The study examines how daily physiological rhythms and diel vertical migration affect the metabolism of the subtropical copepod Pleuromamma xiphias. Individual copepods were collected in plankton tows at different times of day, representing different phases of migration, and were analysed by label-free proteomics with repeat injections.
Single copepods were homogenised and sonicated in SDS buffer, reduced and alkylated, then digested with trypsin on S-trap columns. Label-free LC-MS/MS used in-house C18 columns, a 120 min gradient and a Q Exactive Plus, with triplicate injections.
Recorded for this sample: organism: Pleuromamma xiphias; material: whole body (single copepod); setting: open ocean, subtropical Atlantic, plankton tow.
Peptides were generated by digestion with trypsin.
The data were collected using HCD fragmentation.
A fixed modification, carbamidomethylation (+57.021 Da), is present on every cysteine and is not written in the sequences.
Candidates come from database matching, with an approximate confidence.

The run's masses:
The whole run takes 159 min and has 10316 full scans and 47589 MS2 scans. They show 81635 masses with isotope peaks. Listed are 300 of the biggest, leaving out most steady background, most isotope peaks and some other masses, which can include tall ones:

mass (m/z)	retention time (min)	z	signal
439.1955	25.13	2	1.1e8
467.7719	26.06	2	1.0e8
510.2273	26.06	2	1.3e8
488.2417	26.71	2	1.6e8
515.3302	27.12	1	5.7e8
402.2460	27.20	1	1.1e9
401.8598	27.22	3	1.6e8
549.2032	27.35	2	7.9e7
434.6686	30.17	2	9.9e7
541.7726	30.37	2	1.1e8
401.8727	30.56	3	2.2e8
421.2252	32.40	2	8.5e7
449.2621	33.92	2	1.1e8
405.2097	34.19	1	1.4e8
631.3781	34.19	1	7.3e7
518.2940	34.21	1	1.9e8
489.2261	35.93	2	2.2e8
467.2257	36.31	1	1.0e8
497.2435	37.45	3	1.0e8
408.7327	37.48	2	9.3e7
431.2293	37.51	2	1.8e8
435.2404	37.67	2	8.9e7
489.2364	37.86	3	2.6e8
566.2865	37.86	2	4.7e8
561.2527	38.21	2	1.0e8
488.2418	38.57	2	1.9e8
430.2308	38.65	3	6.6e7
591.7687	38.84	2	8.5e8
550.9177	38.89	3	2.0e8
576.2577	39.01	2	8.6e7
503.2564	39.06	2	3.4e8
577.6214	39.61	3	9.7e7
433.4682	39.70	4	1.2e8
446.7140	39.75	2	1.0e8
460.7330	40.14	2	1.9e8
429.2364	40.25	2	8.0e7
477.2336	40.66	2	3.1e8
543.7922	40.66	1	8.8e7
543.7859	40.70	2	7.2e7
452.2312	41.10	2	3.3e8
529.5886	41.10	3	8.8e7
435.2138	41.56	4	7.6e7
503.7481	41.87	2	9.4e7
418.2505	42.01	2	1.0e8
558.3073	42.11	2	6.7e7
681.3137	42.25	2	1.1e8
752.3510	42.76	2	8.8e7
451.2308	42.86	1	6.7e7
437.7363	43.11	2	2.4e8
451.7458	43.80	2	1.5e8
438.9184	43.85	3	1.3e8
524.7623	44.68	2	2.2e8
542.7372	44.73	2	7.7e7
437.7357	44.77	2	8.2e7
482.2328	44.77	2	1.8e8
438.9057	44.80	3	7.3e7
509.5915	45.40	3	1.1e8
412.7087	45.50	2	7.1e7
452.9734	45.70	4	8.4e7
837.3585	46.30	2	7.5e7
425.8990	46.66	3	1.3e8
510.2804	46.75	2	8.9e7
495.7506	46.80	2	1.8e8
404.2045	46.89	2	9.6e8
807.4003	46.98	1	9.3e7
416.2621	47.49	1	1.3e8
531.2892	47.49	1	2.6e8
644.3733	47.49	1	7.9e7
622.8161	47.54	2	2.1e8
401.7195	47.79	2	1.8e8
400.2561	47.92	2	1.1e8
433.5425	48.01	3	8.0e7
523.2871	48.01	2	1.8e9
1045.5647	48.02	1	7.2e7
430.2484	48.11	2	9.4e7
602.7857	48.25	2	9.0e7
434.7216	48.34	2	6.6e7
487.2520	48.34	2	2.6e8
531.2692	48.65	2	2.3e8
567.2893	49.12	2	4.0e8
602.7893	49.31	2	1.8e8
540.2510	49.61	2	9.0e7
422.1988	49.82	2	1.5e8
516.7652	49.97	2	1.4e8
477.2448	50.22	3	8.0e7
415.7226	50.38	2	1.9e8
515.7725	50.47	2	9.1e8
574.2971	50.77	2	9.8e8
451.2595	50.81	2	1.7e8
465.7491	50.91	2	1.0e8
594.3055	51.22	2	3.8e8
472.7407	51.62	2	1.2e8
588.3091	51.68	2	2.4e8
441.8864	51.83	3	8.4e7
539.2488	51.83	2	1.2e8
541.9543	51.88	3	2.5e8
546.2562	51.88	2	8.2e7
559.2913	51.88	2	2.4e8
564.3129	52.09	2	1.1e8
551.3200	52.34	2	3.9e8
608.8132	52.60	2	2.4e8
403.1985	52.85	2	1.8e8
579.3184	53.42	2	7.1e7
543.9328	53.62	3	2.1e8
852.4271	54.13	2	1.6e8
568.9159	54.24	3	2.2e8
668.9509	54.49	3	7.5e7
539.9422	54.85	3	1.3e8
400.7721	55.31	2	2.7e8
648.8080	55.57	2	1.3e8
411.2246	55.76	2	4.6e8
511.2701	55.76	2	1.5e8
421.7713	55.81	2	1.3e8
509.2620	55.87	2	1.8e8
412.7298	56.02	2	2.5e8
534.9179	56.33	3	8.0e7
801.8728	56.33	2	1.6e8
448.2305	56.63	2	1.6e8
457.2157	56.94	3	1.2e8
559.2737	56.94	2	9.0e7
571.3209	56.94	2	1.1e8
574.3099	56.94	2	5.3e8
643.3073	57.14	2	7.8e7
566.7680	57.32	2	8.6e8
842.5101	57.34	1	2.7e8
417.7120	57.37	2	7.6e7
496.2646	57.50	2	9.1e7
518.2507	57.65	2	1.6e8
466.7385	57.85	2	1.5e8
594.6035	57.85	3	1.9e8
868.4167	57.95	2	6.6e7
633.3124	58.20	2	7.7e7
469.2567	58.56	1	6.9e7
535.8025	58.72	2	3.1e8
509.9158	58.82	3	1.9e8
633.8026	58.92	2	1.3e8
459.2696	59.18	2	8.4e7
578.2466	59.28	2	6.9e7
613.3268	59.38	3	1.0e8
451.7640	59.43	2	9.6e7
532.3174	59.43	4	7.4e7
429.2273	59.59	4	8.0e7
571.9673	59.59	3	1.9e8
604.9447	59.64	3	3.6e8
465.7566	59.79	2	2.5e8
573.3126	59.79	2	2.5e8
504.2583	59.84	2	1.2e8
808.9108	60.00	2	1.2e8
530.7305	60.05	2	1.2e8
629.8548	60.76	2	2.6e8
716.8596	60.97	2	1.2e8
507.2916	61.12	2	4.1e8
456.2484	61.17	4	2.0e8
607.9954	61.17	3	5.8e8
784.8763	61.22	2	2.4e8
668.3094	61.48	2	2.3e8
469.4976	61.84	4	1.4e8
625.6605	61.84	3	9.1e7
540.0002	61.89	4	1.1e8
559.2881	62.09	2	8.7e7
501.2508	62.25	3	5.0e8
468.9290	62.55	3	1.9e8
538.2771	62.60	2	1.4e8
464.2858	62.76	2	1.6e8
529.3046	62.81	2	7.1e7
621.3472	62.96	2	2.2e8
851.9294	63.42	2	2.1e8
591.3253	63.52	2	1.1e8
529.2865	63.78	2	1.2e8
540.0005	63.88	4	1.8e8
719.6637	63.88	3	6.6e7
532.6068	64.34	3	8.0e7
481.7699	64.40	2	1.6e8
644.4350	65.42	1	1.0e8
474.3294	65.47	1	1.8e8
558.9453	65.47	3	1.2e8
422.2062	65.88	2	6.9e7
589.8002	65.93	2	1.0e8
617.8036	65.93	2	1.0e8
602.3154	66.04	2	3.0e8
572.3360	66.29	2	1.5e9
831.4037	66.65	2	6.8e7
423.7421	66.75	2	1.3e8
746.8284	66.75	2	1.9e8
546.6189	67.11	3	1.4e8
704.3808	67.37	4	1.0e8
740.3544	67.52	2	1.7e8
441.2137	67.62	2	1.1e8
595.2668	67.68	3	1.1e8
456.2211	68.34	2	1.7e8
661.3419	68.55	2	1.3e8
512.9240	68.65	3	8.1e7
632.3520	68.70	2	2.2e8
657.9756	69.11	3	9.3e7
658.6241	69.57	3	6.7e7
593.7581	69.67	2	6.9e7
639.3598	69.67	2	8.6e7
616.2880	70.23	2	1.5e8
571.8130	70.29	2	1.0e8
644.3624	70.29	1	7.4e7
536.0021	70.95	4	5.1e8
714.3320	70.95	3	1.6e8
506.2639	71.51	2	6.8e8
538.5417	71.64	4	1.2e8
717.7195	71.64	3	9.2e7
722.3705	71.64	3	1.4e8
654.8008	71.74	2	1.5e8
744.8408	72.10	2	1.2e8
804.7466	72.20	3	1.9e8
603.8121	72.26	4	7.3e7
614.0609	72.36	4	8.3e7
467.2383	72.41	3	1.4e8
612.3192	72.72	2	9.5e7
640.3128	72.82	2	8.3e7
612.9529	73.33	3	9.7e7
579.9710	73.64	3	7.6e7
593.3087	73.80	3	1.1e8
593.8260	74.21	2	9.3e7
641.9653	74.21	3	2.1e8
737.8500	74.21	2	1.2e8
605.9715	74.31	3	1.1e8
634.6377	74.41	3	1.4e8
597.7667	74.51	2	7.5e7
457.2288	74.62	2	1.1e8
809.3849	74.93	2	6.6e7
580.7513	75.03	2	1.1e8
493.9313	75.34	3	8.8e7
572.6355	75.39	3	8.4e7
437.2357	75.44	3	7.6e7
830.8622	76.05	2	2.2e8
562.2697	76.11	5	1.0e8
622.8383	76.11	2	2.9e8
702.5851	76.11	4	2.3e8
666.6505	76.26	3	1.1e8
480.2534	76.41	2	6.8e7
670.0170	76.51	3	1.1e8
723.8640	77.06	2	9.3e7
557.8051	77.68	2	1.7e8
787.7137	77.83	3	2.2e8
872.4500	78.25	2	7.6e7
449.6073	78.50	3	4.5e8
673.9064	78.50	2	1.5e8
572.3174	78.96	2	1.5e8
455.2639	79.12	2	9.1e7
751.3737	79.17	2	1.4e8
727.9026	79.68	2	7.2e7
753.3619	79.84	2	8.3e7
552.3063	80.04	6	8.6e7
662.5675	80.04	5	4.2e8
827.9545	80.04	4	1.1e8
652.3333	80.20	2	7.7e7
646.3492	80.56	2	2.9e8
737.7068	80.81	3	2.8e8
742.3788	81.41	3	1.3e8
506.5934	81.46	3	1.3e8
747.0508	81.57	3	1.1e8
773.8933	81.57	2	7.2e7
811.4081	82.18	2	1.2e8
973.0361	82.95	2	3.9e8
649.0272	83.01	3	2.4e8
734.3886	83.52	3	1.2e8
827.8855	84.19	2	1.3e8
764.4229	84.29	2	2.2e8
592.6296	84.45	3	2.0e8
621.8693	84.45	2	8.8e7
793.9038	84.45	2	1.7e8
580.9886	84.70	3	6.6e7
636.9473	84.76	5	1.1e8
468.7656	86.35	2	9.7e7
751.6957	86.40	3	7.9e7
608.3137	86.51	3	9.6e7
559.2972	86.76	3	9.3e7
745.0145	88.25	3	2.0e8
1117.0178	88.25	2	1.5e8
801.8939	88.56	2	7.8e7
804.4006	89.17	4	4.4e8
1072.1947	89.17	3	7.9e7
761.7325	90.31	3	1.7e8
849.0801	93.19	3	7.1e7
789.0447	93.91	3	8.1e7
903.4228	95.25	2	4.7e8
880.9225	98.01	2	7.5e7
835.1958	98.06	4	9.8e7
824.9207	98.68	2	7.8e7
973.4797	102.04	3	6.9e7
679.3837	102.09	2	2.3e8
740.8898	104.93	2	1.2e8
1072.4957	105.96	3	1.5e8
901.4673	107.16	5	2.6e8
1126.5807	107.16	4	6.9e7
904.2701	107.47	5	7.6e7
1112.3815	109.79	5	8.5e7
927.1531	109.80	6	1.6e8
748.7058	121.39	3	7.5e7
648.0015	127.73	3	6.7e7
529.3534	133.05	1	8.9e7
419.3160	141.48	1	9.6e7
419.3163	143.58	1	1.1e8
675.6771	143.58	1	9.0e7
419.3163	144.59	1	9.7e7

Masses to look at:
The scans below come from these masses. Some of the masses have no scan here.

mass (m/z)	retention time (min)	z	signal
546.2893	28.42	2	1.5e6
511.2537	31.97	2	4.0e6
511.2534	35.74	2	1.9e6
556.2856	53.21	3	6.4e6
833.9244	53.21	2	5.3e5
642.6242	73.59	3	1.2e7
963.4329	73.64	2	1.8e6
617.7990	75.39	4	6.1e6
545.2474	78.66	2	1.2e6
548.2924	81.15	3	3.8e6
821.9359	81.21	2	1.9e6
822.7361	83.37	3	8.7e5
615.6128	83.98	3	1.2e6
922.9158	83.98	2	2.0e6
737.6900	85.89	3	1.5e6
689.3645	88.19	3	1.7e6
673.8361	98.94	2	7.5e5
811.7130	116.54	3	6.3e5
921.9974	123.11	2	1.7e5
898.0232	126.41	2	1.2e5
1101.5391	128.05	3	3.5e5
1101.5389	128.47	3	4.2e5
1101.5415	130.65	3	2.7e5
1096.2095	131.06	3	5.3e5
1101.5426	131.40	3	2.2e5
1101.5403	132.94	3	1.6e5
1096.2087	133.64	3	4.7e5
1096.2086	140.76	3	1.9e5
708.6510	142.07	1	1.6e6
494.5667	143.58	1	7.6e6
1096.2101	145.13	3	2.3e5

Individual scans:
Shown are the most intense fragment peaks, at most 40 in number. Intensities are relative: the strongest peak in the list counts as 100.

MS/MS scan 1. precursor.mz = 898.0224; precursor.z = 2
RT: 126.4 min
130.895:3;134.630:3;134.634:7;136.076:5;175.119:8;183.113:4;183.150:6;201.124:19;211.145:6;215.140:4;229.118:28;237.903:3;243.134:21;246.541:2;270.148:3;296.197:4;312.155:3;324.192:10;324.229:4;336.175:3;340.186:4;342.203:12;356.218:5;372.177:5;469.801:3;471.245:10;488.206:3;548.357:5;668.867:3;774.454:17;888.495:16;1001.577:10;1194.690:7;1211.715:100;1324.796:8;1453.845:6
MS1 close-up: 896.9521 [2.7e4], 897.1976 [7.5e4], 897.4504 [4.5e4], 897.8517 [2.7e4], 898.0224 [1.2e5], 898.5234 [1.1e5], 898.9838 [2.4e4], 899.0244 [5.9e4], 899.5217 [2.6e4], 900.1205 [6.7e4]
Likeliest peptide: EVIELPLLNPELFLR
Match confidence: high
Ions assigned:
175.119,y1
183.150,internal LP-28
201.124,a2
211.145,internal LP
215.140,internal IE-28
229.118,b2
243.134,internal IE
324.192,b3-18
324.229,internal LPL
340.186,internal ELP
342.203,b3
356.218,internal IEL
471.245,b4
548.357,y4
774.454,y6
888.495,y7
1001.577,y8
1194.690,y10-17
1211.715,y10
1324.796,y11
1453.845,y12

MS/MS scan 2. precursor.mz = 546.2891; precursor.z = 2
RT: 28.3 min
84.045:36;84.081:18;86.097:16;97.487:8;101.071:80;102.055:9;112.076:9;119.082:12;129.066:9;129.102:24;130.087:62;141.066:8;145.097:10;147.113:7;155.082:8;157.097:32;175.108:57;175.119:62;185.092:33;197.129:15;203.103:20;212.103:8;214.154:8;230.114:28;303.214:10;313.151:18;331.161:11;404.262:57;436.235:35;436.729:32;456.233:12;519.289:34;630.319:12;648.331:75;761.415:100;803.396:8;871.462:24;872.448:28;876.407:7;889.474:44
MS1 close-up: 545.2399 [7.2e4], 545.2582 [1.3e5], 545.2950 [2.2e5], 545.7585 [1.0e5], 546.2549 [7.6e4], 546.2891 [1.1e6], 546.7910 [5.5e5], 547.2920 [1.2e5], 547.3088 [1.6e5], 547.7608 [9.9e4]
Likeliest peptide: TTQLEDTKR
Match confidence: high
Ions assigned:
84.045,imm(E-18)
84.081,imm(K-17)
86.097,imm(L/I)
101.071,imm(Q)
102.055,imm(E)
175.108,a2
175.119,y1
185.092,b2-18
203.103,b2
212.103,internal TQ-18
230.114,internal TQ
303.214,y2
313.151,b3-18
331.161,b3
404.262,y3
436.235,y7-18^2+
436.729,y7-17^2+
519.289,y4
630.319,y5-18
648.331,y5
761.415,y6
871.462,y7-18
872.448,y7-17
889.474,y7

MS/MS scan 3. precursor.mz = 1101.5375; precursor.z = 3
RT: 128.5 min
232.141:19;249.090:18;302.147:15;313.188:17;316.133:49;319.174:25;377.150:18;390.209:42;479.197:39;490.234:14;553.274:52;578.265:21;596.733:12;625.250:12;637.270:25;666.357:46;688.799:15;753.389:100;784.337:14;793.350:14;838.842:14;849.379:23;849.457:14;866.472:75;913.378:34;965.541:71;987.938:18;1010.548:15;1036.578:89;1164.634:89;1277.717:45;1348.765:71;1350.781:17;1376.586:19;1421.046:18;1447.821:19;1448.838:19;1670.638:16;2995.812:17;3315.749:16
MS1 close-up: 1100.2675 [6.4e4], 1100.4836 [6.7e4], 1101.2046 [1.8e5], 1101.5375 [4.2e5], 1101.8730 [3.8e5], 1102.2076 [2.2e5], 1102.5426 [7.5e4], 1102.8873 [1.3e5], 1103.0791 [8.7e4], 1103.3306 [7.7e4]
Likeliest peptide: M[Oxidation]TQIM[Oxidation]FETFTMPAMYVAIQAVLSLYASGR
Match confidence: high
Ions assigned:
232.141,y2
249.090,b2
302.147,y3-17
313.188,internal AIQ
319.174,y3
377.150,b3
390.209,y4
490.234,b4
553.274,y5
637.270,b5
666.357,y6
753.389,y7
784.337,b6
849.379,b7-64
866.472,y8
913.378,b7
965.541,y9
1036.578,y10
1164.634,y11
1277.717,y12
1348.765,y13
1447.821,y14

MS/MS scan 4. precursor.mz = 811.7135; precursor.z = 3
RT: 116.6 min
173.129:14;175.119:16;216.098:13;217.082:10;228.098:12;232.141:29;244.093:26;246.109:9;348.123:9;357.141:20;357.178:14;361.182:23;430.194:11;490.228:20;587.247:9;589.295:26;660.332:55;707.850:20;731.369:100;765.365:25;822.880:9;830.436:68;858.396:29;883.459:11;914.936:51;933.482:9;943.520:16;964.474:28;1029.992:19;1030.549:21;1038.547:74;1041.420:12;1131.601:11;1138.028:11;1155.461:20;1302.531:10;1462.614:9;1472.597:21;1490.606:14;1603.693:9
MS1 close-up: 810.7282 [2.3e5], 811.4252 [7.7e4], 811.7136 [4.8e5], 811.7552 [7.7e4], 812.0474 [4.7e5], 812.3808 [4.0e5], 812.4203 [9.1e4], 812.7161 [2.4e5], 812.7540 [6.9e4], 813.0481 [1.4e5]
Likeliest peptide: SASEMVLADDNFSTIVAAVEEGR with a sodium ion in place of a proton (+21.982 Da) (unlocalised)
Match confidence: fairly high
Ions assigned:
175.119,y1
217.082,internal SE
228.098,b3-18
232.141,y2
246.109,b3
348.123,internal SEM
357.141,b4-18
361.182,y3
490.228,y4
587.247,b6-18
589.295,y5
660.332,y6
731.369,y7
765.365,y14^2+
822.880,y15^2+
830.436,y8
858.396,y16^2+
914.936,y17^2+
943.520,y9
964.474,y18^2+
1029.992,y19^2+
1041.420,b10
1131.601,y11
1138.028,y21^2+
1155.461,b11
1302.531,b12
1462.614,a14
1472.597,b14-18
1490.606,b14
1603.693,b15

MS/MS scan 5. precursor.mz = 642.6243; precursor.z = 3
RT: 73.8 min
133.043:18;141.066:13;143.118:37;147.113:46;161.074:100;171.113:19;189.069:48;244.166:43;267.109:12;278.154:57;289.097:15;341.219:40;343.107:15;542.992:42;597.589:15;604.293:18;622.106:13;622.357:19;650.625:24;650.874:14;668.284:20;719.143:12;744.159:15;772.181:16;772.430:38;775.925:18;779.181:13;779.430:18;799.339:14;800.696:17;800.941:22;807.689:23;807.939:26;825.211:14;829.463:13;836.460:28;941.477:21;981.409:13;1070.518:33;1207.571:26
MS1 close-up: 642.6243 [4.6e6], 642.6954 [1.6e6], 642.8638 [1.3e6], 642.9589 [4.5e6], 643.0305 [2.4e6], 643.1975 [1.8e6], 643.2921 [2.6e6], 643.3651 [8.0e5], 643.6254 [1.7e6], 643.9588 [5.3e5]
Likeliest peptide: GMEACGIHETTFNSIMK
Match confidence: fairly high
Ions assigned:
133.043,imm(C(cam))
147.113,y1
161.074,a2
189.069,b2
278.154,y2
289.097,internal ACG
604.293,y10^2+
941.477,y8
1070.518,y9
1207.571,y10

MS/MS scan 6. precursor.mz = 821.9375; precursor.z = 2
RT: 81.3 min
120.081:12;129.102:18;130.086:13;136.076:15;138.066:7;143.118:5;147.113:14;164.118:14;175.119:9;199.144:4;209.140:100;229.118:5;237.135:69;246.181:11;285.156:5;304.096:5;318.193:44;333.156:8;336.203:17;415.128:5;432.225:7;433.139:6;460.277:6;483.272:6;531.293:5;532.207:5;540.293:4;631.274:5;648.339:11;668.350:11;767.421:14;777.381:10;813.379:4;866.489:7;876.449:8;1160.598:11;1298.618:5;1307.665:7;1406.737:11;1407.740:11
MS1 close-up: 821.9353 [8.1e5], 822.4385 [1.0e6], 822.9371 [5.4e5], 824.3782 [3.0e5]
Likeliest peptide: HVVFGQVVSGMDVIR
Match confidence: fairly high
Ions assigned:
120.081,imm(F)
175.119,y1
199.144,internal VV
209.140,a2
237.135,b2
285.156,internal GQV
304.096,internal GMD
318.193,b3-18
333.156,internal FGQ
336.203,b3
432.225,internal VFGQ
483.272,b4
540.293,b5
668.350,b6
767.421,b7
866.489,b8
1160.598,y11
1307.665,y12
1406.737,y13
1407.740,y13 iso1

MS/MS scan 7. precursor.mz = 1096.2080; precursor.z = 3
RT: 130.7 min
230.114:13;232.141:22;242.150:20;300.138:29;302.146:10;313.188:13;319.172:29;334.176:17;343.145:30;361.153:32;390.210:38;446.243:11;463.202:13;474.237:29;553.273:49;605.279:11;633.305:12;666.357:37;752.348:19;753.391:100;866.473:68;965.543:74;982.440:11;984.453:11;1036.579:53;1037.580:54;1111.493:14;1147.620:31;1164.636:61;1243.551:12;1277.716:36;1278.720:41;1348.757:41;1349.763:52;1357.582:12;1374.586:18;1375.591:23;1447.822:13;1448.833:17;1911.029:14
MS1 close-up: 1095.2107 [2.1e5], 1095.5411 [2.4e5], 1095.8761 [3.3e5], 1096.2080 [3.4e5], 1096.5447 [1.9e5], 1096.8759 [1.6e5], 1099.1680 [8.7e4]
Likeliest peptide: MTQIMFETFTMPAM[Oxidation]YVAIQAVLSLYASGR
Match confidence: low
Alternatives: MTQIMFETFTM[Oxidation]PAMYVAIQAVLSLYASGR [low]
The peaks do not settle the modification site.
Ions assigned (best match):
230.114,internal TQ
232.141,y2
242.150,internal QI
300.138,internal MPA
302.146,y3-17
313.188,internal AIQ
319.172,y3
334.176,internal YVA
343.145,b3-18
361.153,b3
390.210,y4
446.243,a4
474.237,b4
553.273,y5
605.279,b5
666.357,y6
752.348,b6
753.391,y7
866.473,y8
965.543,y9
982.440,b8
1036.579,y10
1037.580,y10 iso1
1111.493,b9-18
1147.620,y11-17
1164.636,y11
1277.716,y12
1278.720,y12 iso1
1348.757,y13
1349.763,y13 iso1
1447.822,y14
1448.833,y14 iso1

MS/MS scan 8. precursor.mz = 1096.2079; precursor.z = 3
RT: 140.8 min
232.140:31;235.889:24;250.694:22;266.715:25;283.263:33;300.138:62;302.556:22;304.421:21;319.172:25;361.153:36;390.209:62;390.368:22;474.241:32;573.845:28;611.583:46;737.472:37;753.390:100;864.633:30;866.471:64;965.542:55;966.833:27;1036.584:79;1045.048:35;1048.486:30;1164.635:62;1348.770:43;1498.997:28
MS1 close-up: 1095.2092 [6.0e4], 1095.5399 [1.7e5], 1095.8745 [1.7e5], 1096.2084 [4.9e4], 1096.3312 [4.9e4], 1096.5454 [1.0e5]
Likeliest peptide: MTQIMFETFTMPAM[Oxidation]YVAIQAVLSLYASGR
Match confidence: very low
Alternatives: MTQIMFETFTM[Oxidation]PAMYVAIQAVLSLYASGR [very low]; MTQIM[Oxidation]FETFTMPAMYVAIQAVLSLYASGR [very low]
The peaks do not settle the modification site.
Ions assigned (best match):
232.140,y2
300.138,internal MPA
319.172,y3
361.153,b3
390.209,y4
474.241,b4
753.390,y7
866.471,y8
965.542,y9
1036.584,y10
1164.635,y11
1348.770,y13

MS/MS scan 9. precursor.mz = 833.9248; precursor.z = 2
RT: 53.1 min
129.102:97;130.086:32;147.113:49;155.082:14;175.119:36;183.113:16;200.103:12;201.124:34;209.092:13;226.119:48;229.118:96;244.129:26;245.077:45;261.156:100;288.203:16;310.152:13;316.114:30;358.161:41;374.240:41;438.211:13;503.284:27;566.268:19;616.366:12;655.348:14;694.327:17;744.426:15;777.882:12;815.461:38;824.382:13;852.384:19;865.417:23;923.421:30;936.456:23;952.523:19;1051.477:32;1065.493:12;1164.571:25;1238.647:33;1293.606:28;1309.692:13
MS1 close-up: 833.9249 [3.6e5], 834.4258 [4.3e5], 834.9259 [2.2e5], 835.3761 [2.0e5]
Likeliest peptide: LDEAGGHTAAQIELNK
Match confidence: high
Ions assigned:
129.102,y1-18
130.086,y1-17
147.113,y1
200.103,internal AQ
201.124,a2
229.118,b2
244.129,y2-17
245.077,internal DE
261.156,y2
310.152,internal HTA
316.114,internal DEA
358.161,b3
374.240,y3
503.284,y4
616.366,y5
655.348,y13^2+
744.426,y6
815.461,y7
852.384,b9
923.421,b10
1051.477,b11
1164.571,b12
1238.647,y12
1293.606,b13
1309.692,y13

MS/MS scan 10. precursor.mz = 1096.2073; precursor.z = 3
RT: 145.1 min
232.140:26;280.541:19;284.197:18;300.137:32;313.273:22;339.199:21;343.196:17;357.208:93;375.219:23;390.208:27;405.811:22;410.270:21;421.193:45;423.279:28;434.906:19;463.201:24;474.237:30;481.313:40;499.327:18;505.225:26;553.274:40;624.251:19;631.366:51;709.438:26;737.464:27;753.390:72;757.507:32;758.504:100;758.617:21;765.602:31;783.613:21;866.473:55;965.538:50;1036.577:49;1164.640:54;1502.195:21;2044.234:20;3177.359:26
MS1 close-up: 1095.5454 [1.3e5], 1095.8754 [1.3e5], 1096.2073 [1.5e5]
Likeliest peptide: MTQIMFETFTMPAM[Oxidation]YVAIQAVLSLYASGR
Match confidence: very low
Alternatives: MTQIMFETFTM[Oxidation]PAMYVAIQAVLSLYASGR [very low]; MTQIM[Oxidation]FETFTMPAMYVAIQAVLSLYASGR [very low]
The peaks do not settle the modification site.
Ions assigned (best match):
232.140,y2
284.197,internal VAI
300.137,internal MPA
343.196,internal TQI
390.208,y4
474.237,b4
553.274,y5
753.390,y7
866.473,y8
965.538,y9
1036.577,y10
1164.640,y11

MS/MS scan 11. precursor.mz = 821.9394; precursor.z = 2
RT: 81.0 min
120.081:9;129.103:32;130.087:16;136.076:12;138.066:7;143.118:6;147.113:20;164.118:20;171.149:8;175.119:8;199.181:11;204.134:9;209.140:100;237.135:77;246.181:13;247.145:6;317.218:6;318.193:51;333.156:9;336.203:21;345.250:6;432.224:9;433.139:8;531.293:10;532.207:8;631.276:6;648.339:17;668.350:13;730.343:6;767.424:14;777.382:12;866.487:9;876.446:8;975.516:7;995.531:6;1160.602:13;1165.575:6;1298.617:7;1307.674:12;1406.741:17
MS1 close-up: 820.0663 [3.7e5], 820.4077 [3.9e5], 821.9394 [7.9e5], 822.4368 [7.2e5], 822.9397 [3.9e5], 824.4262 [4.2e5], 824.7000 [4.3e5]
Same precursor as scan 6 and at about the same time. The peaks in common include that scan's b3, b6, b7, b8, y1, y11, y12 and y13.
Likeliest peptide: HVVFGQVVSGMDVIR
Match confidence: high
Ions assigned:
120.081,imm(F)
175.119,y1
209.140,a2
237.135,b2
247.145,internal VF
318.193,b3-18
333.156,internal FGQ
336.203,b3
432.224,internal VFGQ
668.350,b6
767.424,b7
777.382,y7
866.487,b8
876.446,y8
975.516,y9
1160.602,y11
1307.674,y12
1406.741,y13

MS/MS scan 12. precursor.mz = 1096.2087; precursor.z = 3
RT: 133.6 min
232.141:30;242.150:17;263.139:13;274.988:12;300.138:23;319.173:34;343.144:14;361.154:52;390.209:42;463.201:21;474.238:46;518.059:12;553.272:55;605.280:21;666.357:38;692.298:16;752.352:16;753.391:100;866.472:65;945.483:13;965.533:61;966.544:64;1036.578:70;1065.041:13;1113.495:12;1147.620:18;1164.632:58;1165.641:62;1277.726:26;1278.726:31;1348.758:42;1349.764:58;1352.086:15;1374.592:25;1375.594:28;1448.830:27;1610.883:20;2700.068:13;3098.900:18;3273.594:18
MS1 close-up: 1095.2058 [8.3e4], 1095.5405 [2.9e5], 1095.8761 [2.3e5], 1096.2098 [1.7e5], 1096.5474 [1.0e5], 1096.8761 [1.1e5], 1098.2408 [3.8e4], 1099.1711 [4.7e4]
Compared with scan 3, the neutral mass is about 15.99 Da lighter. Recurring here: scan 3's y6, y7, y8, y9, y10, y11, y12 and y13. Moved by the same mass: scan 3's b3 to 361.154, b4 to 474.238.
Likeliest peptide: MTQIMFETFTM[Oxidation]PAMYVAIQAVLSLYASGR
Match confidence: low
Alternatives: MTQIMFETFTMPAM[Oxidation]YVAIQAVLSLYASGR [low]
The peaks do not settle the modification site.
Ions assigned (best match):
232.141,y2
242.150,internal QI
263.139,internal YV
300.138,internal PAM
319.173,y3
343.144,b3-18
361.154,b3
390.209,y4
463.201,internal PAMY
474.238,b4
553.272,y5
605.280,b5
666.357,y6
752.352,b6
753.391,y7
866.472,y8
965.533,y9
966.544,y9 iso1
1036.578,y10
1147.620,y11-17
1164.632,y11
1165.641,y11 iso1
1277.726,y12
1278.726,y12 iso1
1348.758,y13
1349.764,y13 iso1
1610.883,y15

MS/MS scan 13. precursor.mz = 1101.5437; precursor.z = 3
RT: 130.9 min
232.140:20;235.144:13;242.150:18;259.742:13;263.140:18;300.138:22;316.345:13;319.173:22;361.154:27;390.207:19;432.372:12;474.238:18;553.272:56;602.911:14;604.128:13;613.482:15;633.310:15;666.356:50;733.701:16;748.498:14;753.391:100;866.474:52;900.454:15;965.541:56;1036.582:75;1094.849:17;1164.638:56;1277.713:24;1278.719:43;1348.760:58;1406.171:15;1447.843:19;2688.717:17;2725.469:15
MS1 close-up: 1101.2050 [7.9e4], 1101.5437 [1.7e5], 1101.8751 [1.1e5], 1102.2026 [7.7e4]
Likeliest peptide: MTQIMFETFTM[Oxidation]PAM[Oxidation]YVAIQAVLSLYASGR
Match confidence: low
Alternatives: MTQIM[Oxidation]FETFTM[Oxidation]PAMYVAIQAVLSLYASGR [very low]; MTQIM[Oxidation]FETFTMPAM[Oxidation]YVAIQAVLSLYASGR [very low]
The peaks do not settle the modification site.
Ions assigned (best match):
232.140,y2
235.144,internal YV-28
242.150,internal QI
263.140,internal YV
319.173,y3
361.154,b3
390.207,y4
474.238,b4
553.272,y5
666.356,y6
753.391,y7
866.474,y8
965.541,y9
1036.582,y10
1164.638,y11
1277.713,y12
1348.760,y13
1406.171,y25-18^2+

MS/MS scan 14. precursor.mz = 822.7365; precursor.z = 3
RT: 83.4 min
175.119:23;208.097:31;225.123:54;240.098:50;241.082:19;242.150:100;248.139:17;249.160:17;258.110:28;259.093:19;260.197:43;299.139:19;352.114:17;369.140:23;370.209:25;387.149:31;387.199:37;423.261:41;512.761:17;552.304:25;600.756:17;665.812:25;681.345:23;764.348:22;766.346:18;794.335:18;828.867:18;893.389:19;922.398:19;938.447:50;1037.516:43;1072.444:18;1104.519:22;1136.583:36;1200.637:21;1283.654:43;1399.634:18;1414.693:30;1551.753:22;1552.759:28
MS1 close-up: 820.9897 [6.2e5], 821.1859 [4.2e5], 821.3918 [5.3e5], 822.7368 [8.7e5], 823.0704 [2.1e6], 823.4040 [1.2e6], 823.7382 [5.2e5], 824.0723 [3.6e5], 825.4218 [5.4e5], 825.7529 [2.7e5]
Likeliest peptide: LQQFFNHHMFVLE[Methyl]QEE[Methyl]YAK
Match confidence: very low
Alternatives: LQQFFNHHMFVLE[Methyl]QE[Methyl]EYAK [very low]
The peaks do not settle the modification site.
Ions assigned (best match):
225.123,b2-17
242.150,b2
370.209,b3
665.812,b10^2+
764.348,y6-17
1037.516,y8
1104.519,y17-17^2+
1136.583,y9
1283.654,y10
1414.693,y11
1551.753,y12
1552.759,y12 iso1

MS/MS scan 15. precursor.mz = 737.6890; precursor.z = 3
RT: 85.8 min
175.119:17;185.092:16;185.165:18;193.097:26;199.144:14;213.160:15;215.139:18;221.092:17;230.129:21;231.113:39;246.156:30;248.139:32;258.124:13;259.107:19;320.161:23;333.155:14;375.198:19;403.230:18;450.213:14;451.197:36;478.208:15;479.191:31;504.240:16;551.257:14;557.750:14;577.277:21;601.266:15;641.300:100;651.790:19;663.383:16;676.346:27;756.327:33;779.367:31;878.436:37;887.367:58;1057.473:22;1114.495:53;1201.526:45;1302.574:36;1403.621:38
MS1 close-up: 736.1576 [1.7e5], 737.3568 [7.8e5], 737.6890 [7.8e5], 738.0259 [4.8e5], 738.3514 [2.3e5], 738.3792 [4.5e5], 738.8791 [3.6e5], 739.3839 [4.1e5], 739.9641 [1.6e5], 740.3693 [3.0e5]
Likeliest peptide: unknown

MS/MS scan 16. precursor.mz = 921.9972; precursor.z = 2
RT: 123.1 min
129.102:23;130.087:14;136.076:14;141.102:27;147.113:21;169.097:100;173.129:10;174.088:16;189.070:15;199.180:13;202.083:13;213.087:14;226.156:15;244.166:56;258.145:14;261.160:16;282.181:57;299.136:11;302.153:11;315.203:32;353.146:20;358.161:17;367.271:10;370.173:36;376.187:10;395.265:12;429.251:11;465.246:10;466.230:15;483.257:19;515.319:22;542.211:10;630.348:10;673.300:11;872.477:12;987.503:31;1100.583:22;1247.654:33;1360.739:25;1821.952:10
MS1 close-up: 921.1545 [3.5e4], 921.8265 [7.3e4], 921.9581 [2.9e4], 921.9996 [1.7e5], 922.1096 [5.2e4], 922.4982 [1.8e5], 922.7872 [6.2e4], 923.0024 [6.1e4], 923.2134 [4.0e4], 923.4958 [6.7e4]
Likeliest peptide: none found

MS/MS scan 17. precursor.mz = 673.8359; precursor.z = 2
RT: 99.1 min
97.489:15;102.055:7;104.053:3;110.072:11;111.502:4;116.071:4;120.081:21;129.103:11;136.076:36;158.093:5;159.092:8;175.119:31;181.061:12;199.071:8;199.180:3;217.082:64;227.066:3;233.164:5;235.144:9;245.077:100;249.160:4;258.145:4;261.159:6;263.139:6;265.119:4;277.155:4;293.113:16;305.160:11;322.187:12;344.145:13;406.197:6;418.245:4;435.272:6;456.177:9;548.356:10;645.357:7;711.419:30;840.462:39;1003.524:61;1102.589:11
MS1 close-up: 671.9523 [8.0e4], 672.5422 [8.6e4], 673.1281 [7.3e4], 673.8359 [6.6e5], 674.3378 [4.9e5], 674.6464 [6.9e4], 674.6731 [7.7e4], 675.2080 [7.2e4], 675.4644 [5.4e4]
Likeliest peptide: DEVYEYIIFR
Match confidence: high
Ions assigned:
102.055,imm(E)
120.081,imm(F)
136.076,imm(Y)
158.093,y1-17
175.119,y1
217.082,a2
227.066,b2-18
233.164,internal IF-28
235.144,internal VY-28
245.077,b2
249.160,internal YI-28
261.159,internal IF
263.139,internal VY
265.119,internal YE-28
277.155,internal YI
293.113,internal YE
305.160,y2-17
322.187,y2
344.145,b3
406.197,internal EYI
418.245,y3-17
435.272,y3
456.177,internal YEY
548.356,y4
711.419,y5
840.462,y6
1003.524,y7
1102.589,y8

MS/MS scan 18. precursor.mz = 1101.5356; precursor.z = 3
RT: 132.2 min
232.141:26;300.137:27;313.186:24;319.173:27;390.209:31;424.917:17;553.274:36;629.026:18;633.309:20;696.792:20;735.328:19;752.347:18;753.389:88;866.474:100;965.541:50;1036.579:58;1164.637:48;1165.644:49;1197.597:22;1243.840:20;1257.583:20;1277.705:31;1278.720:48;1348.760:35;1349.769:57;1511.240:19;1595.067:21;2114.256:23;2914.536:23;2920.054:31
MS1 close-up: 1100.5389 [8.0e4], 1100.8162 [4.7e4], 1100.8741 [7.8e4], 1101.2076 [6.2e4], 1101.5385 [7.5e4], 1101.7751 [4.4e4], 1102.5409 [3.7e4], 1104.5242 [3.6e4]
The same precursor as scan 3, but 4 min later. A modification may sit on another residue here, which would move the fragments between the two sites. Shared peaks include that scan's y4, y5, y7, y8, y9, y10, y11 and y13.
Likeliest peptide: MTQIMFETFTM[Oxidation]PAM[Oxidation]YVAIQAVLSLYASGR
Match confidence: low
Alternatives: MTQIM[Oxidation]FETFTMPAM[Oxidation]YVAIQAVLSLYASGR [very low]; MTQIM[Oxidation]FETFTM[Oxidation]PAMYVAIQAVLSLYASGR [very low]
The peaks do not settle the modification site.
Ions assigned (best match):
232.141,y2
313.186,internal AIQ
319.173,y3
390.209,y4
553.274,y5
735.328,b6-17
752.347,b6
753.389,y7
866.474,y8
965.541,y9
1036.579,y10
1164.637,y11
1165.644,y11 iso1
1348.760,y13
1349.769,y13 iso1

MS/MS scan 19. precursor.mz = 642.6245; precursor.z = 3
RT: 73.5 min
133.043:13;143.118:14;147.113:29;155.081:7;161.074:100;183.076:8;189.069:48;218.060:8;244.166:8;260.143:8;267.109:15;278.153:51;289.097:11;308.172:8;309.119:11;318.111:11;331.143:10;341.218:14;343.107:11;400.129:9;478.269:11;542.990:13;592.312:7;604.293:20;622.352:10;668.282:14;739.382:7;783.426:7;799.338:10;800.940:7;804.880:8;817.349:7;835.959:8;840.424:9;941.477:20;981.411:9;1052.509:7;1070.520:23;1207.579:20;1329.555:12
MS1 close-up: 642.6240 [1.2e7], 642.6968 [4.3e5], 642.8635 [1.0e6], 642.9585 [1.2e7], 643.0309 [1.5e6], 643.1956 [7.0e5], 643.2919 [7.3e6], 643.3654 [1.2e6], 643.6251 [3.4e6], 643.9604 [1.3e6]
The same precursor as scan 5 and at about the same time. Shared peaks include that scan's b2, y1, y2, y8, y9, y10 and y10^2+.
Likeliest peptide: GMEACGIHETTFNSIMK
Match confidence: high
Ions assigned:
133.043,imm(C(cam))
147.113,y1
161.074,a2
189.069,b2
218.060,internal CG
260.143,y2-18
267.109,internal HE
278.153,y2
289.097,internal ACG
308.172,internal GIH
318.111,b3
331.143,internal CGI
478.269,y4
592.312,y5
604.293,y10^2+
739.382,y6
804.880,y14^2+
840.424,y7
941.477,y8
1052.509,y9-18
1070.520,y9
1207.579,y10

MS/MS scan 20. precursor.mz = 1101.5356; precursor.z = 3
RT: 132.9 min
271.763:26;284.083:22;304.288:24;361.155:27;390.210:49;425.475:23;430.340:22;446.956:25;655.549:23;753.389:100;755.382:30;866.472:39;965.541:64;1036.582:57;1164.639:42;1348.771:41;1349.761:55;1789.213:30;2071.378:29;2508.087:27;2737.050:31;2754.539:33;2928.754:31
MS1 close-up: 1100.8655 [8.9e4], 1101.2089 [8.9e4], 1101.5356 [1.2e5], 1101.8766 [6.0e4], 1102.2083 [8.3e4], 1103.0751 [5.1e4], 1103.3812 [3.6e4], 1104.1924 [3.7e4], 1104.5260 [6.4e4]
Likeliest peptide: MTQIMFETFSCPAM[Oxidation]YVAIQAVLSLYASGR selected as M+1
Match confidence: very low
Alternatives: MTQIM[Oxidation]FETFTMPAM[Oxidation]YVAIQAVLSLYASGR [very low]; MTQIMFETFTM[Oxidation]PAM[Oxidation]YVAIQAVLSLYASGR [very low]; MTQIM[Oxidation]FETFTM[Oxidation]PAMYVAIQAVLSLYASGR [very low]
Ions assigned (best match):
361.155,b3
390.210,y4
753.389,y7
866.472,y8
965.541,y9
1036.582,y10
1164.639,y11
1348.771,y13

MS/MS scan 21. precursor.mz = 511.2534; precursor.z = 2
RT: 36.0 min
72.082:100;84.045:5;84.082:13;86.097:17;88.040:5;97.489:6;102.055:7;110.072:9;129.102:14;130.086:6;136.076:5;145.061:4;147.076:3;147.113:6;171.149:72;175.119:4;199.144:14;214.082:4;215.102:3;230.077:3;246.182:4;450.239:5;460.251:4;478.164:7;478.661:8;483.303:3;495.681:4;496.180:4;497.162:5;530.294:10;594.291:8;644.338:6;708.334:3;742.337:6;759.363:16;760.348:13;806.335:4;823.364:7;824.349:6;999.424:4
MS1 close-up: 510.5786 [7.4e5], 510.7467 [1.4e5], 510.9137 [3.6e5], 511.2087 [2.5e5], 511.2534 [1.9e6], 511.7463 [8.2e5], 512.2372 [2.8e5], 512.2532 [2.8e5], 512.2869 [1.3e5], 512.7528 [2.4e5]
Likeliest peptide: VVDNGSGM[Oxidation]VK
Match confidence: high
Ions assigned:
72.082,imm(V)
84.082,imm(K-17)
88.040,imm(D)
129.102,y1-18
130.086,y1-17
145.061,internal GS
147.113,y1
171.149,a2
199.144,b2
215.102,internal VD
230.077,internal DN
246.182,y2
450.239,y4
530.294,y6-64
594.291,y6
644.338,y7-64
708.334,y7
759.363,y8-64
806.335,y8-17
823.364,y8

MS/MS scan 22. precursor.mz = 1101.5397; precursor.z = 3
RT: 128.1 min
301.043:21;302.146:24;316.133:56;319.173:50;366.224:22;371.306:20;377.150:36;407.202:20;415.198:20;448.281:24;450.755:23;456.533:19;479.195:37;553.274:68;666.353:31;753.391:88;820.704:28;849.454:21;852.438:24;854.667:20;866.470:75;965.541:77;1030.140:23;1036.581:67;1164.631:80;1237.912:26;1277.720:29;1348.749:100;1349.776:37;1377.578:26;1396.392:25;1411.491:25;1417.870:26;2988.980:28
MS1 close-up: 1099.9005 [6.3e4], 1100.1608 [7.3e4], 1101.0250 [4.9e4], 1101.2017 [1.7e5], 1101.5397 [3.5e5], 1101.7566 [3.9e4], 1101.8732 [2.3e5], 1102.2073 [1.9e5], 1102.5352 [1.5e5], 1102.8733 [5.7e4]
The same precursor as scan 3 and at about the same time. A modification may sit on another residue here, which would move the fragments between the two sites. The peaks in common include scan 3's y6, y7, y8, y9, y10, y11, y12 and y13.
Likeliest peptide: M[Oxidation]TQIMFETFTMPAM[Oxidation]YVAIQAVLSLYASGR
Match confidence: low
Alternatives: M[Oxidation]TQIMFETFTM[Oxidation]PAMYVAIQAVLSLYASGR [very low]; MTQIM[Oxidation]FETFTMPAM[Oxidation]YVAIQAVLSLYASGR [very low]; M[Oxidation]TQIM[Oxidation]FETFTMPAMYVAIQAVLSLYASGR [very low]
The peaks do not settle the modification site.
Ions assigned (best match):
302.146,y3-17
316.133,internal PAM[Oxidation]
319.173,y3
377.150,b3
479.195,internal PAM[Oxidation]Y
553.274,y5
666.353,y6
753.391,y7
849.454,y8-17
866.470,y8
965.541,y9
1036.581,y10
1164.631,y11
1277.720,y12
1348.749,y13
1377.578,b11

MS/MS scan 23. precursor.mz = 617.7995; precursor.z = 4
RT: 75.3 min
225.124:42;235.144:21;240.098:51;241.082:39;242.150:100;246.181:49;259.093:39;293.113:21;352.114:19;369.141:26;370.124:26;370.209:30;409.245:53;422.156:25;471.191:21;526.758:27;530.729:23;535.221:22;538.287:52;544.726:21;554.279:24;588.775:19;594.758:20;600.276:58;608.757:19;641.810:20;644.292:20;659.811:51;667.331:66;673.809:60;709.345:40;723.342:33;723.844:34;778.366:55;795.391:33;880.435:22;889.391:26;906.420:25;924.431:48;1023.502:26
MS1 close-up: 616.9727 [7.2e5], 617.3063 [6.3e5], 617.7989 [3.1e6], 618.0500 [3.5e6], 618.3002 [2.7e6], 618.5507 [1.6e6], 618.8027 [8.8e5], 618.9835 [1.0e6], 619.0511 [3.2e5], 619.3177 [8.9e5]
Likeliest peptide: LQQFFNHHM[Oxidation]FVLEQEE[Methyl]YAK
Match confidence: very low
Alternatives: LQQFFNHHM[Oxidation]FVLEQE[Methyl]EYAK [very low]; LQQFFNHHM[Oxidation]FVLE[Methyl]QEEYAK [very low]
The peaks do not settle the modification site.
Ions assigned (best match):
225.124,b2-17
242.150,b2
370.209,b3
526.758,b8^2+
600.276,b9^2+
673.809,b10^2+
723.342,b11^2+
723.844,b11^2+ iso1
1023.502,y8

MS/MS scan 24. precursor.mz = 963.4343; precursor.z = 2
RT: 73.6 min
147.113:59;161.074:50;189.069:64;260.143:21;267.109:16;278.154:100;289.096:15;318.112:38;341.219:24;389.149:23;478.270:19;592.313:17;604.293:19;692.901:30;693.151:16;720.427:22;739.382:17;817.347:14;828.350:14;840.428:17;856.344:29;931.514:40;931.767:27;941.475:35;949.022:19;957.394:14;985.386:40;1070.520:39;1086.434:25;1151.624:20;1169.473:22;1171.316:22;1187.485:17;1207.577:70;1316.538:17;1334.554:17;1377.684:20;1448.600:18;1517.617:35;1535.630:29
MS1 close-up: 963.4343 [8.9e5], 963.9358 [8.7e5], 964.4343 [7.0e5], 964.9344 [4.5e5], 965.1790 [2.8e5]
The same neutral mass as scan 19, in a different charge state and at about the same time. Shared peaks include that scan's y4, y5, y6, y7, y8, y9, y10 and y10^2+.
Likeliest peptide: GMEACGIHETTFNSIMK
Match confidence: high
Ions assigned:
147.113,y1
161.074,a2
189.069,b2
260.143,y2-18
267.109,internal HE
278.154,y2
289.096,internal ACG
318.112,b3
389.149,b4
478.270,y4
592.313,y5
604.293,y10^2+
739.382,y6
828.350,a8
840.428,y7
856.344,b8
941.475,y8
957.394,a9
985.386,b9
1070.520,y9
1086.434,b10
1169.473,b11-18
1187.485,b11
1207.577,y10
1316.538,b12-18
1334.554,b12
1377.684,y12
1448.600,b13
1517.617,b14-18
1535.630,b14

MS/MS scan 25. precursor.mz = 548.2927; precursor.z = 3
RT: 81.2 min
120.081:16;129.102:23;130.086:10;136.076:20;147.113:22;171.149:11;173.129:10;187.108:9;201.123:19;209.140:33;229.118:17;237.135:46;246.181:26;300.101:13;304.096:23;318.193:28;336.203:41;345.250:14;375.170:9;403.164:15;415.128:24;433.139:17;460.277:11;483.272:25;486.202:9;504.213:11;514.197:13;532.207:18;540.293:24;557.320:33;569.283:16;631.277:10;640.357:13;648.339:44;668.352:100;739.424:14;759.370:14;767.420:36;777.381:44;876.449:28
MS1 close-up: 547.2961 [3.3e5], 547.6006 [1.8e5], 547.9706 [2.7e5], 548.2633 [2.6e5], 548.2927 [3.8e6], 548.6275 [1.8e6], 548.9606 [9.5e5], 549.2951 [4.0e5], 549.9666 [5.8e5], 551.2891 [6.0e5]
The same neutral mass as scan 6, in a different charge state and at about the same time. Shared peaks include that scan's b2, b3, b4, b5, b6 and b7.
Likeliest peptide: HVVFGQVVSGMDVIR
Match confidence: fairly high
Ions assigned:
120.081,imm(F)
187.108,internal VS
209.140,a2
237.135,b2
304.096,internal GMD
318.193,b3-18
336.203,b3
375.170,internal VSGM
403.164,internal GMDV
483.272,b4
540.293,b5
640.357,a6
668.352,b6
739.424,a7
767.420,b7

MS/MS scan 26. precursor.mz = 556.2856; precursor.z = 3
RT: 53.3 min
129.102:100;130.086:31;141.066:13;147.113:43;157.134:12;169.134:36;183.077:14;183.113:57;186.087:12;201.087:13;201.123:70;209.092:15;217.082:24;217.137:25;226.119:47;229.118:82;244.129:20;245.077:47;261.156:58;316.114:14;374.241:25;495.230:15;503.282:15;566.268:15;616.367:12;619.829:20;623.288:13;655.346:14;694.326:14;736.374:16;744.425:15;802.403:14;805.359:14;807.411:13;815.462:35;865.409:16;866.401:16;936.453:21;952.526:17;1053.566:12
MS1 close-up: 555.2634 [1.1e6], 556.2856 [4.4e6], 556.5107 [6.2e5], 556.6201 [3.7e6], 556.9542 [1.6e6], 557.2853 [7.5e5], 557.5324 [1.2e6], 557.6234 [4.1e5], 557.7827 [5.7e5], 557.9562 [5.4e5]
Same neutral mass as scan 9, at another charge and at about the same time. The peaks in common include that scan's y1, y2, y3, y4, y5, y6, y7 and y13^2+.
Likeliest peptide: LDEAGGHTAAQIELNK
Match confidence: high
Ions assigned:
129.102,y1-18
130.086,y1-17
147.113,y1
183.077,internal EA-18
186.087,internal AGG
201.087,internal EA
201.123,a2
217.082,internal DE-28
229.118,b2
244.129,y2-17
245.077,internal DE
261.156,y2
316.114,internal DEA
374.241,y3
503.282,y4
616.367,y5
619.829,y12^2+
655.346,y13^2+
744.425,y6
815.462,y7

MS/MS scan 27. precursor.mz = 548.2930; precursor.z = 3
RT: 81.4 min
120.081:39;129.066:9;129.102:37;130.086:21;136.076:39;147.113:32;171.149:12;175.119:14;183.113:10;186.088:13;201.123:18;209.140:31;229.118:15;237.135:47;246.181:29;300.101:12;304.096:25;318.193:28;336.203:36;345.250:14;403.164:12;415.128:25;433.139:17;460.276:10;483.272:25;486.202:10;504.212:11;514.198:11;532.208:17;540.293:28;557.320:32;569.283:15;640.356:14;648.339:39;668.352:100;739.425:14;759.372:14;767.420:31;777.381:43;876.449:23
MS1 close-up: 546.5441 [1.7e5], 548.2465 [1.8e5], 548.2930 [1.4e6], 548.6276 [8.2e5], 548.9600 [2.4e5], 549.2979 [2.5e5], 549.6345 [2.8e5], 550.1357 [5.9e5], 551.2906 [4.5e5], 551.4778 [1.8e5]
The same precursor as scan 25 and at about the same time. Shared peaks include scan 25's b2, b3, b4, b5, b6 and b7.
Likeliest peptide: HVVFGQVVSGMDVIR
Match confidence: fairly high
Ions assigned:
120.081,imm(F)
175.119,y1
186.088,internal GQ
209.140,a2
237.135,b2
304.096,internal GMD
318.193,b3-18
336.203,b3
403.164,internal GMDV
483.272,b4
540.293,b5
640.356,a6
668.352,b6
739.425,a7
767.420,b7

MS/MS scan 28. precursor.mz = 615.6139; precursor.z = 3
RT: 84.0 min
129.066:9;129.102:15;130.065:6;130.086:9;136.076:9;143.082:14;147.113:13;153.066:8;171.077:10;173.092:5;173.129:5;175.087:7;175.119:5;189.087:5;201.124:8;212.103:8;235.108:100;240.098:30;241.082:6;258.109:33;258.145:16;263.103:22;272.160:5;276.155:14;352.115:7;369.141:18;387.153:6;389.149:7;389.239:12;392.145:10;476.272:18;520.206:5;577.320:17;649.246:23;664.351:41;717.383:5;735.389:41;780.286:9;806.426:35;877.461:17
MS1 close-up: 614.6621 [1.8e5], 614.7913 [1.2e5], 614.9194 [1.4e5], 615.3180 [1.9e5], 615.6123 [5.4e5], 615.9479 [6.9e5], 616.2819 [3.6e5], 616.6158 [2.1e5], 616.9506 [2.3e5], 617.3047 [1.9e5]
Likeliest peptide: DFEQEM[Oxidation]ATAAASTSLEK
Match confidence: high
Ions assigned:
129.102,y1-18
130.086,y1-17
143.082,internal AA
147.113,y1
171.077,internal ST-18
173.092,internal AT
173.129,internal SL-28
189.087,internal ST
201.124,internal SL
235.108,a2
240.098,internal EQ-18
258.109,internal EQ
258.145,y2-18
263.103,b2
276.155,y2
369.141,internal EQE-18
387.153,internal EQE
389.239,y3
392.145,b3
476.272,y4
520.206,b4
577.320,y5
649.246,b5
664.351,y6
717.383,y7-18
735.389,y7
806.426,y8
877.461,y9

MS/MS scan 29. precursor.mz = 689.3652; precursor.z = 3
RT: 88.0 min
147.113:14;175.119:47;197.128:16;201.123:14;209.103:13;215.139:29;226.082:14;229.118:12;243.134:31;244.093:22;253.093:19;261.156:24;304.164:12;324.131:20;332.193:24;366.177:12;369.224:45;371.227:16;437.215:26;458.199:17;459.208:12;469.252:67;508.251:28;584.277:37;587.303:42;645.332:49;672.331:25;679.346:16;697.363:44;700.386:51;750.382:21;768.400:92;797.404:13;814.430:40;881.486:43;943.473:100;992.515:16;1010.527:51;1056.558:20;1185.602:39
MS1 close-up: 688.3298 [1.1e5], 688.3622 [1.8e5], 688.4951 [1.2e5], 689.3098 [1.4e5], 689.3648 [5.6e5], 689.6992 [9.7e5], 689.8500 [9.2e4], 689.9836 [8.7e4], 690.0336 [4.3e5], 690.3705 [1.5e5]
Likeliest peptide: none found

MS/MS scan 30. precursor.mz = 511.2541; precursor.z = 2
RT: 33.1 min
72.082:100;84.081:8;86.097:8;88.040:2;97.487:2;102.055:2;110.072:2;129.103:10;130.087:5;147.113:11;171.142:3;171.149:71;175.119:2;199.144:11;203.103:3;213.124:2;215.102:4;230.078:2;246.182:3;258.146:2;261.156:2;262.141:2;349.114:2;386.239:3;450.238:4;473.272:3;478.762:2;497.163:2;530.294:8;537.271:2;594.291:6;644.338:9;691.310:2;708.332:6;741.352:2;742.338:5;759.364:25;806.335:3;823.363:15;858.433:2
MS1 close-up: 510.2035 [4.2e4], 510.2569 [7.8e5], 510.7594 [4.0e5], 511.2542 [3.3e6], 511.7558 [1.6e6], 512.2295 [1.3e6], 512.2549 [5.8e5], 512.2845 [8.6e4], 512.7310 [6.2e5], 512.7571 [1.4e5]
The same precursor as scan 21, but 3 min earlier. Shared peaks include that scan's b2, y1, y2, y4, y6, y7 and y8.
Likeliest peptide: VVDNGSGM[Oxidation]VK
Match confidence: high
Ions assigned:
72.082,imm(V)
84.081,imm(K-17)
88.040,imm(D)
129.103,y1-18
130.087,y1-17
147.113,y1
171.149,a2
199.144,b2
215.102,internal VD
230.078,internal DN
246.182,y2
386.239,y4-64
450.238,y4
473.272,y5-64
530.294,y6-64
537.271,y5
594.291,y6
644.338,y7-64
691.310,y7-17
708.332,y7
759.364,y8-64
806.335,y8-17
823.363,y8
858.433,y9-64

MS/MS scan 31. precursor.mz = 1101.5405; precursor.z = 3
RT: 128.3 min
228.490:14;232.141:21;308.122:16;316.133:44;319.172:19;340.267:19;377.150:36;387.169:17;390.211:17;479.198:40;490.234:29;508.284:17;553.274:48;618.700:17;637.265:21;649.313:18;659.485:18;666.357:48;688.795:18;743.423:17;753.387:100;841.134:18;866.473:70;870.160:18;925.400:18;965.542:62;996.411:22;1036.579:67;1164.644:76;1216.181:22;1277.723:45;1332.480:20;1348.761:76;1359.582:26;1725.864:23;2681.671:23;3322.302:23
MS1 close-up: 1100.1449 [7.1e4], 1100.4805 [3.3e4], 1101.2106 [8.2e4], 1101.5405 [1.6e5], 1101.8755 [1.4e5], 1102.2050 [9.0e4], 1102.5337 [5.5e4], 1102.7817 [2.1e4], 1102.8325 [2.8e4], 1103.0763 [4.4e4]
Same precursor as scan 3 and at about the same time. Shared peaks include scan 3's y6, y7, y8, y9, y10, y11, y12 and y13.
Likeliest peptide: M[Oxidation]TQIM[Oxidation]FETFTMPAMYVAIQAVLSLYASGR
Match confidence: medium
Alternatives: M[Oxidation]TQIMFETFTMPAM[Oxidation]YVAIQAVLSLYASGR [very low]
The peaks do not settle the modification site.
Ions assigned (best match):
232.141,y2
319.172,y3
377.150,b3
390.211,y4
490.234,b4
553.274,y5
637.265,b5
666.357,y6
753.387,y7
866.473,y8
965.542,y9
996.411,b8-18
1036.579,y10
1164.644,y11
1277.723,y12
1348.761,y13

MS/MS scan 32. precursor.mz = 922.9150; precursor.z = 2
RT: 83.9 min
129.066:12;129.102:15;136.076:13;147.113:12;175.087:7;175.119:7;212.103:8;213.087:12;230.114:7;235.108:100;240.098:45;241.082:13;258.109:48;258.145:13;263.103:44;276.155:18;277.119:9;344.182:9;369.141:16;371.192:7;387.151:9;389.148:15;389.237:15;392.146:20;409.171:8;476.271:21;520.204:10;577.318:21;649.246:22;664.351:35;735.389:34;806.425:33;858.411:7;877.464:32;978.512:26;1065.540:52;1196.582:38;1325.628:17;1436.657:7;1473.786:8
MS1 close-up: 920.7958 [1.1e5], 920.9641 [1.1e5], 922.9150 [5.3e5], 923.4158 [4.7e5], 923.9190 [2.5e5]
The same neutral mass as scan 28, at another charge and at about the same time. Recurring here: that scan's y2, y3, y4, y5, y6, y7, y8 and y9.
Likeliest peptide: DFEQEM[Oxidation]ATAAASTSLEK
Match confidence: high
Ions assigned:
129.102,y1-18
147.113,y1
212.103,internal AAS-18
230.114,internal AAS
235.108,a2
240.098,internal EQ-18
258.109,internal EQ
258.145,y2-18
263.103,b2
276.155,y2
277.119,internal FE
369.141,internal EQE-18
387.151,internal EQE
389.237,y3
392.146,b3
476.271,y4
520.204,b4
577.318,y5
649.246,b5
664.351,y6
735.389,y7
806.425,y8
877.464,y9
978.512,y10
1196.582,y12
1325.628,y13
1436.657,y14-17

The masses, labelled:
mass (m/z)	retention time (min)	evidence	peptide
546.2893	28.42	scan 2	TTQLEDTKR
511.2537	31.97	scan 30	VVDNGSGM[Oxidation]VK
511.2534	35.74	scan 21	VVDNGSGM[Oxidation]VK
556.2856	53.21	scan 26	LDEAGGHTAAQIELNK
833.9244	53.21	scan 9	LDEAGGHTAAQIELNK
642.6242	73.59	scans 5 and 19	GMEACGIHETTFNSIMK
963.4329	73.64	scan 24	GMEACGIHETTFNSIMK
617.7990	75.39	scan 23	LQQFFNHHM[Oxidation]FVLEQEE[Methyl]YAK (only a guess)
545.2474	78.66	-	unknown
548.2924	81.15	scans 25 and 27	HVVFGQVVSGMDVIR
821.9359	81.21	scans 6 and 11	HVVFGQVVSGMDVIR
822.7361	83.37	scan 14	LQQFFNHHMFVLE[Methyl]QEE[Methyl]YAK (only a guess)
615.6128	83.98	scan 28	DFEQEM[Oxidation]ATAAASTSLEK
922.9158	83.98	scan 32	DFEQEM[Oxidation]ATAAASTSLEK
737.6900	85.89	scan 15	unknown
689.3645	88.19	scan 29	unknown
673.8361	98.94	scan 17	DEVYEYIIFR
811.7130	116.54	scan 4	SASEMVLADDNFSTIVAAVEEGR, carrying a sodium ion in place of a proton (+21.982 Da) at an undetermined site
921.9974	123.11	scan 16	unknown
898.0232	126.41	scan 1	EVIELPLLNPELFLR
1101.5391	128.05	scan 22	M[Oxidation]TQIMFETFTMPAM[Oxidation]YVAIQAVLSLYASGR (uncertain)
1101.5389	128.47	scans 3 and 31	M[Oxidation]TQIM[Oxidation]FETFTMPAMYVAIQAVLSLYASGR
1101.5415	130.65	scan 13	MTQIMFETFTM[Oxidation]PAM[Oxidation]YVAIQAVLSLYASGR (site uncertain)
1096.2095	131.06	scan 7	MTQIMFETFTMPAM[Oxidation]YVAIQAVLSLYASGR (site uncertain)
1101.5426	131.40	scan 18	MTQIMFETFTM[Oxidation]PAM[Oxidation]YVAIQAVLSLYASGR (uncertain)
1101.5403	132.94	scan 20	MTQIMFETFSCPAM[Oxidation]YVAIQAVLSLYASGR selected as M+1 (only a guess)
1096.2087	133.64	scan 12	MTQIMFETFTM[Oxidation]PAMYVAIQAVLSLYASGR (site uncertain)
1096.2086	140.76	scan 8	MTQIMFETFTMPAM[Oxidation]YVAIQAVLSLYASGR (site uncertain)
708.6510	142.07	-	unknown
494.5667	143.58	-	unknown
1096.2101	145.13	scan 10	MTQIMFETFTMPAM[Oxidation]YVAIQAVLSLYASGR (site uncertain)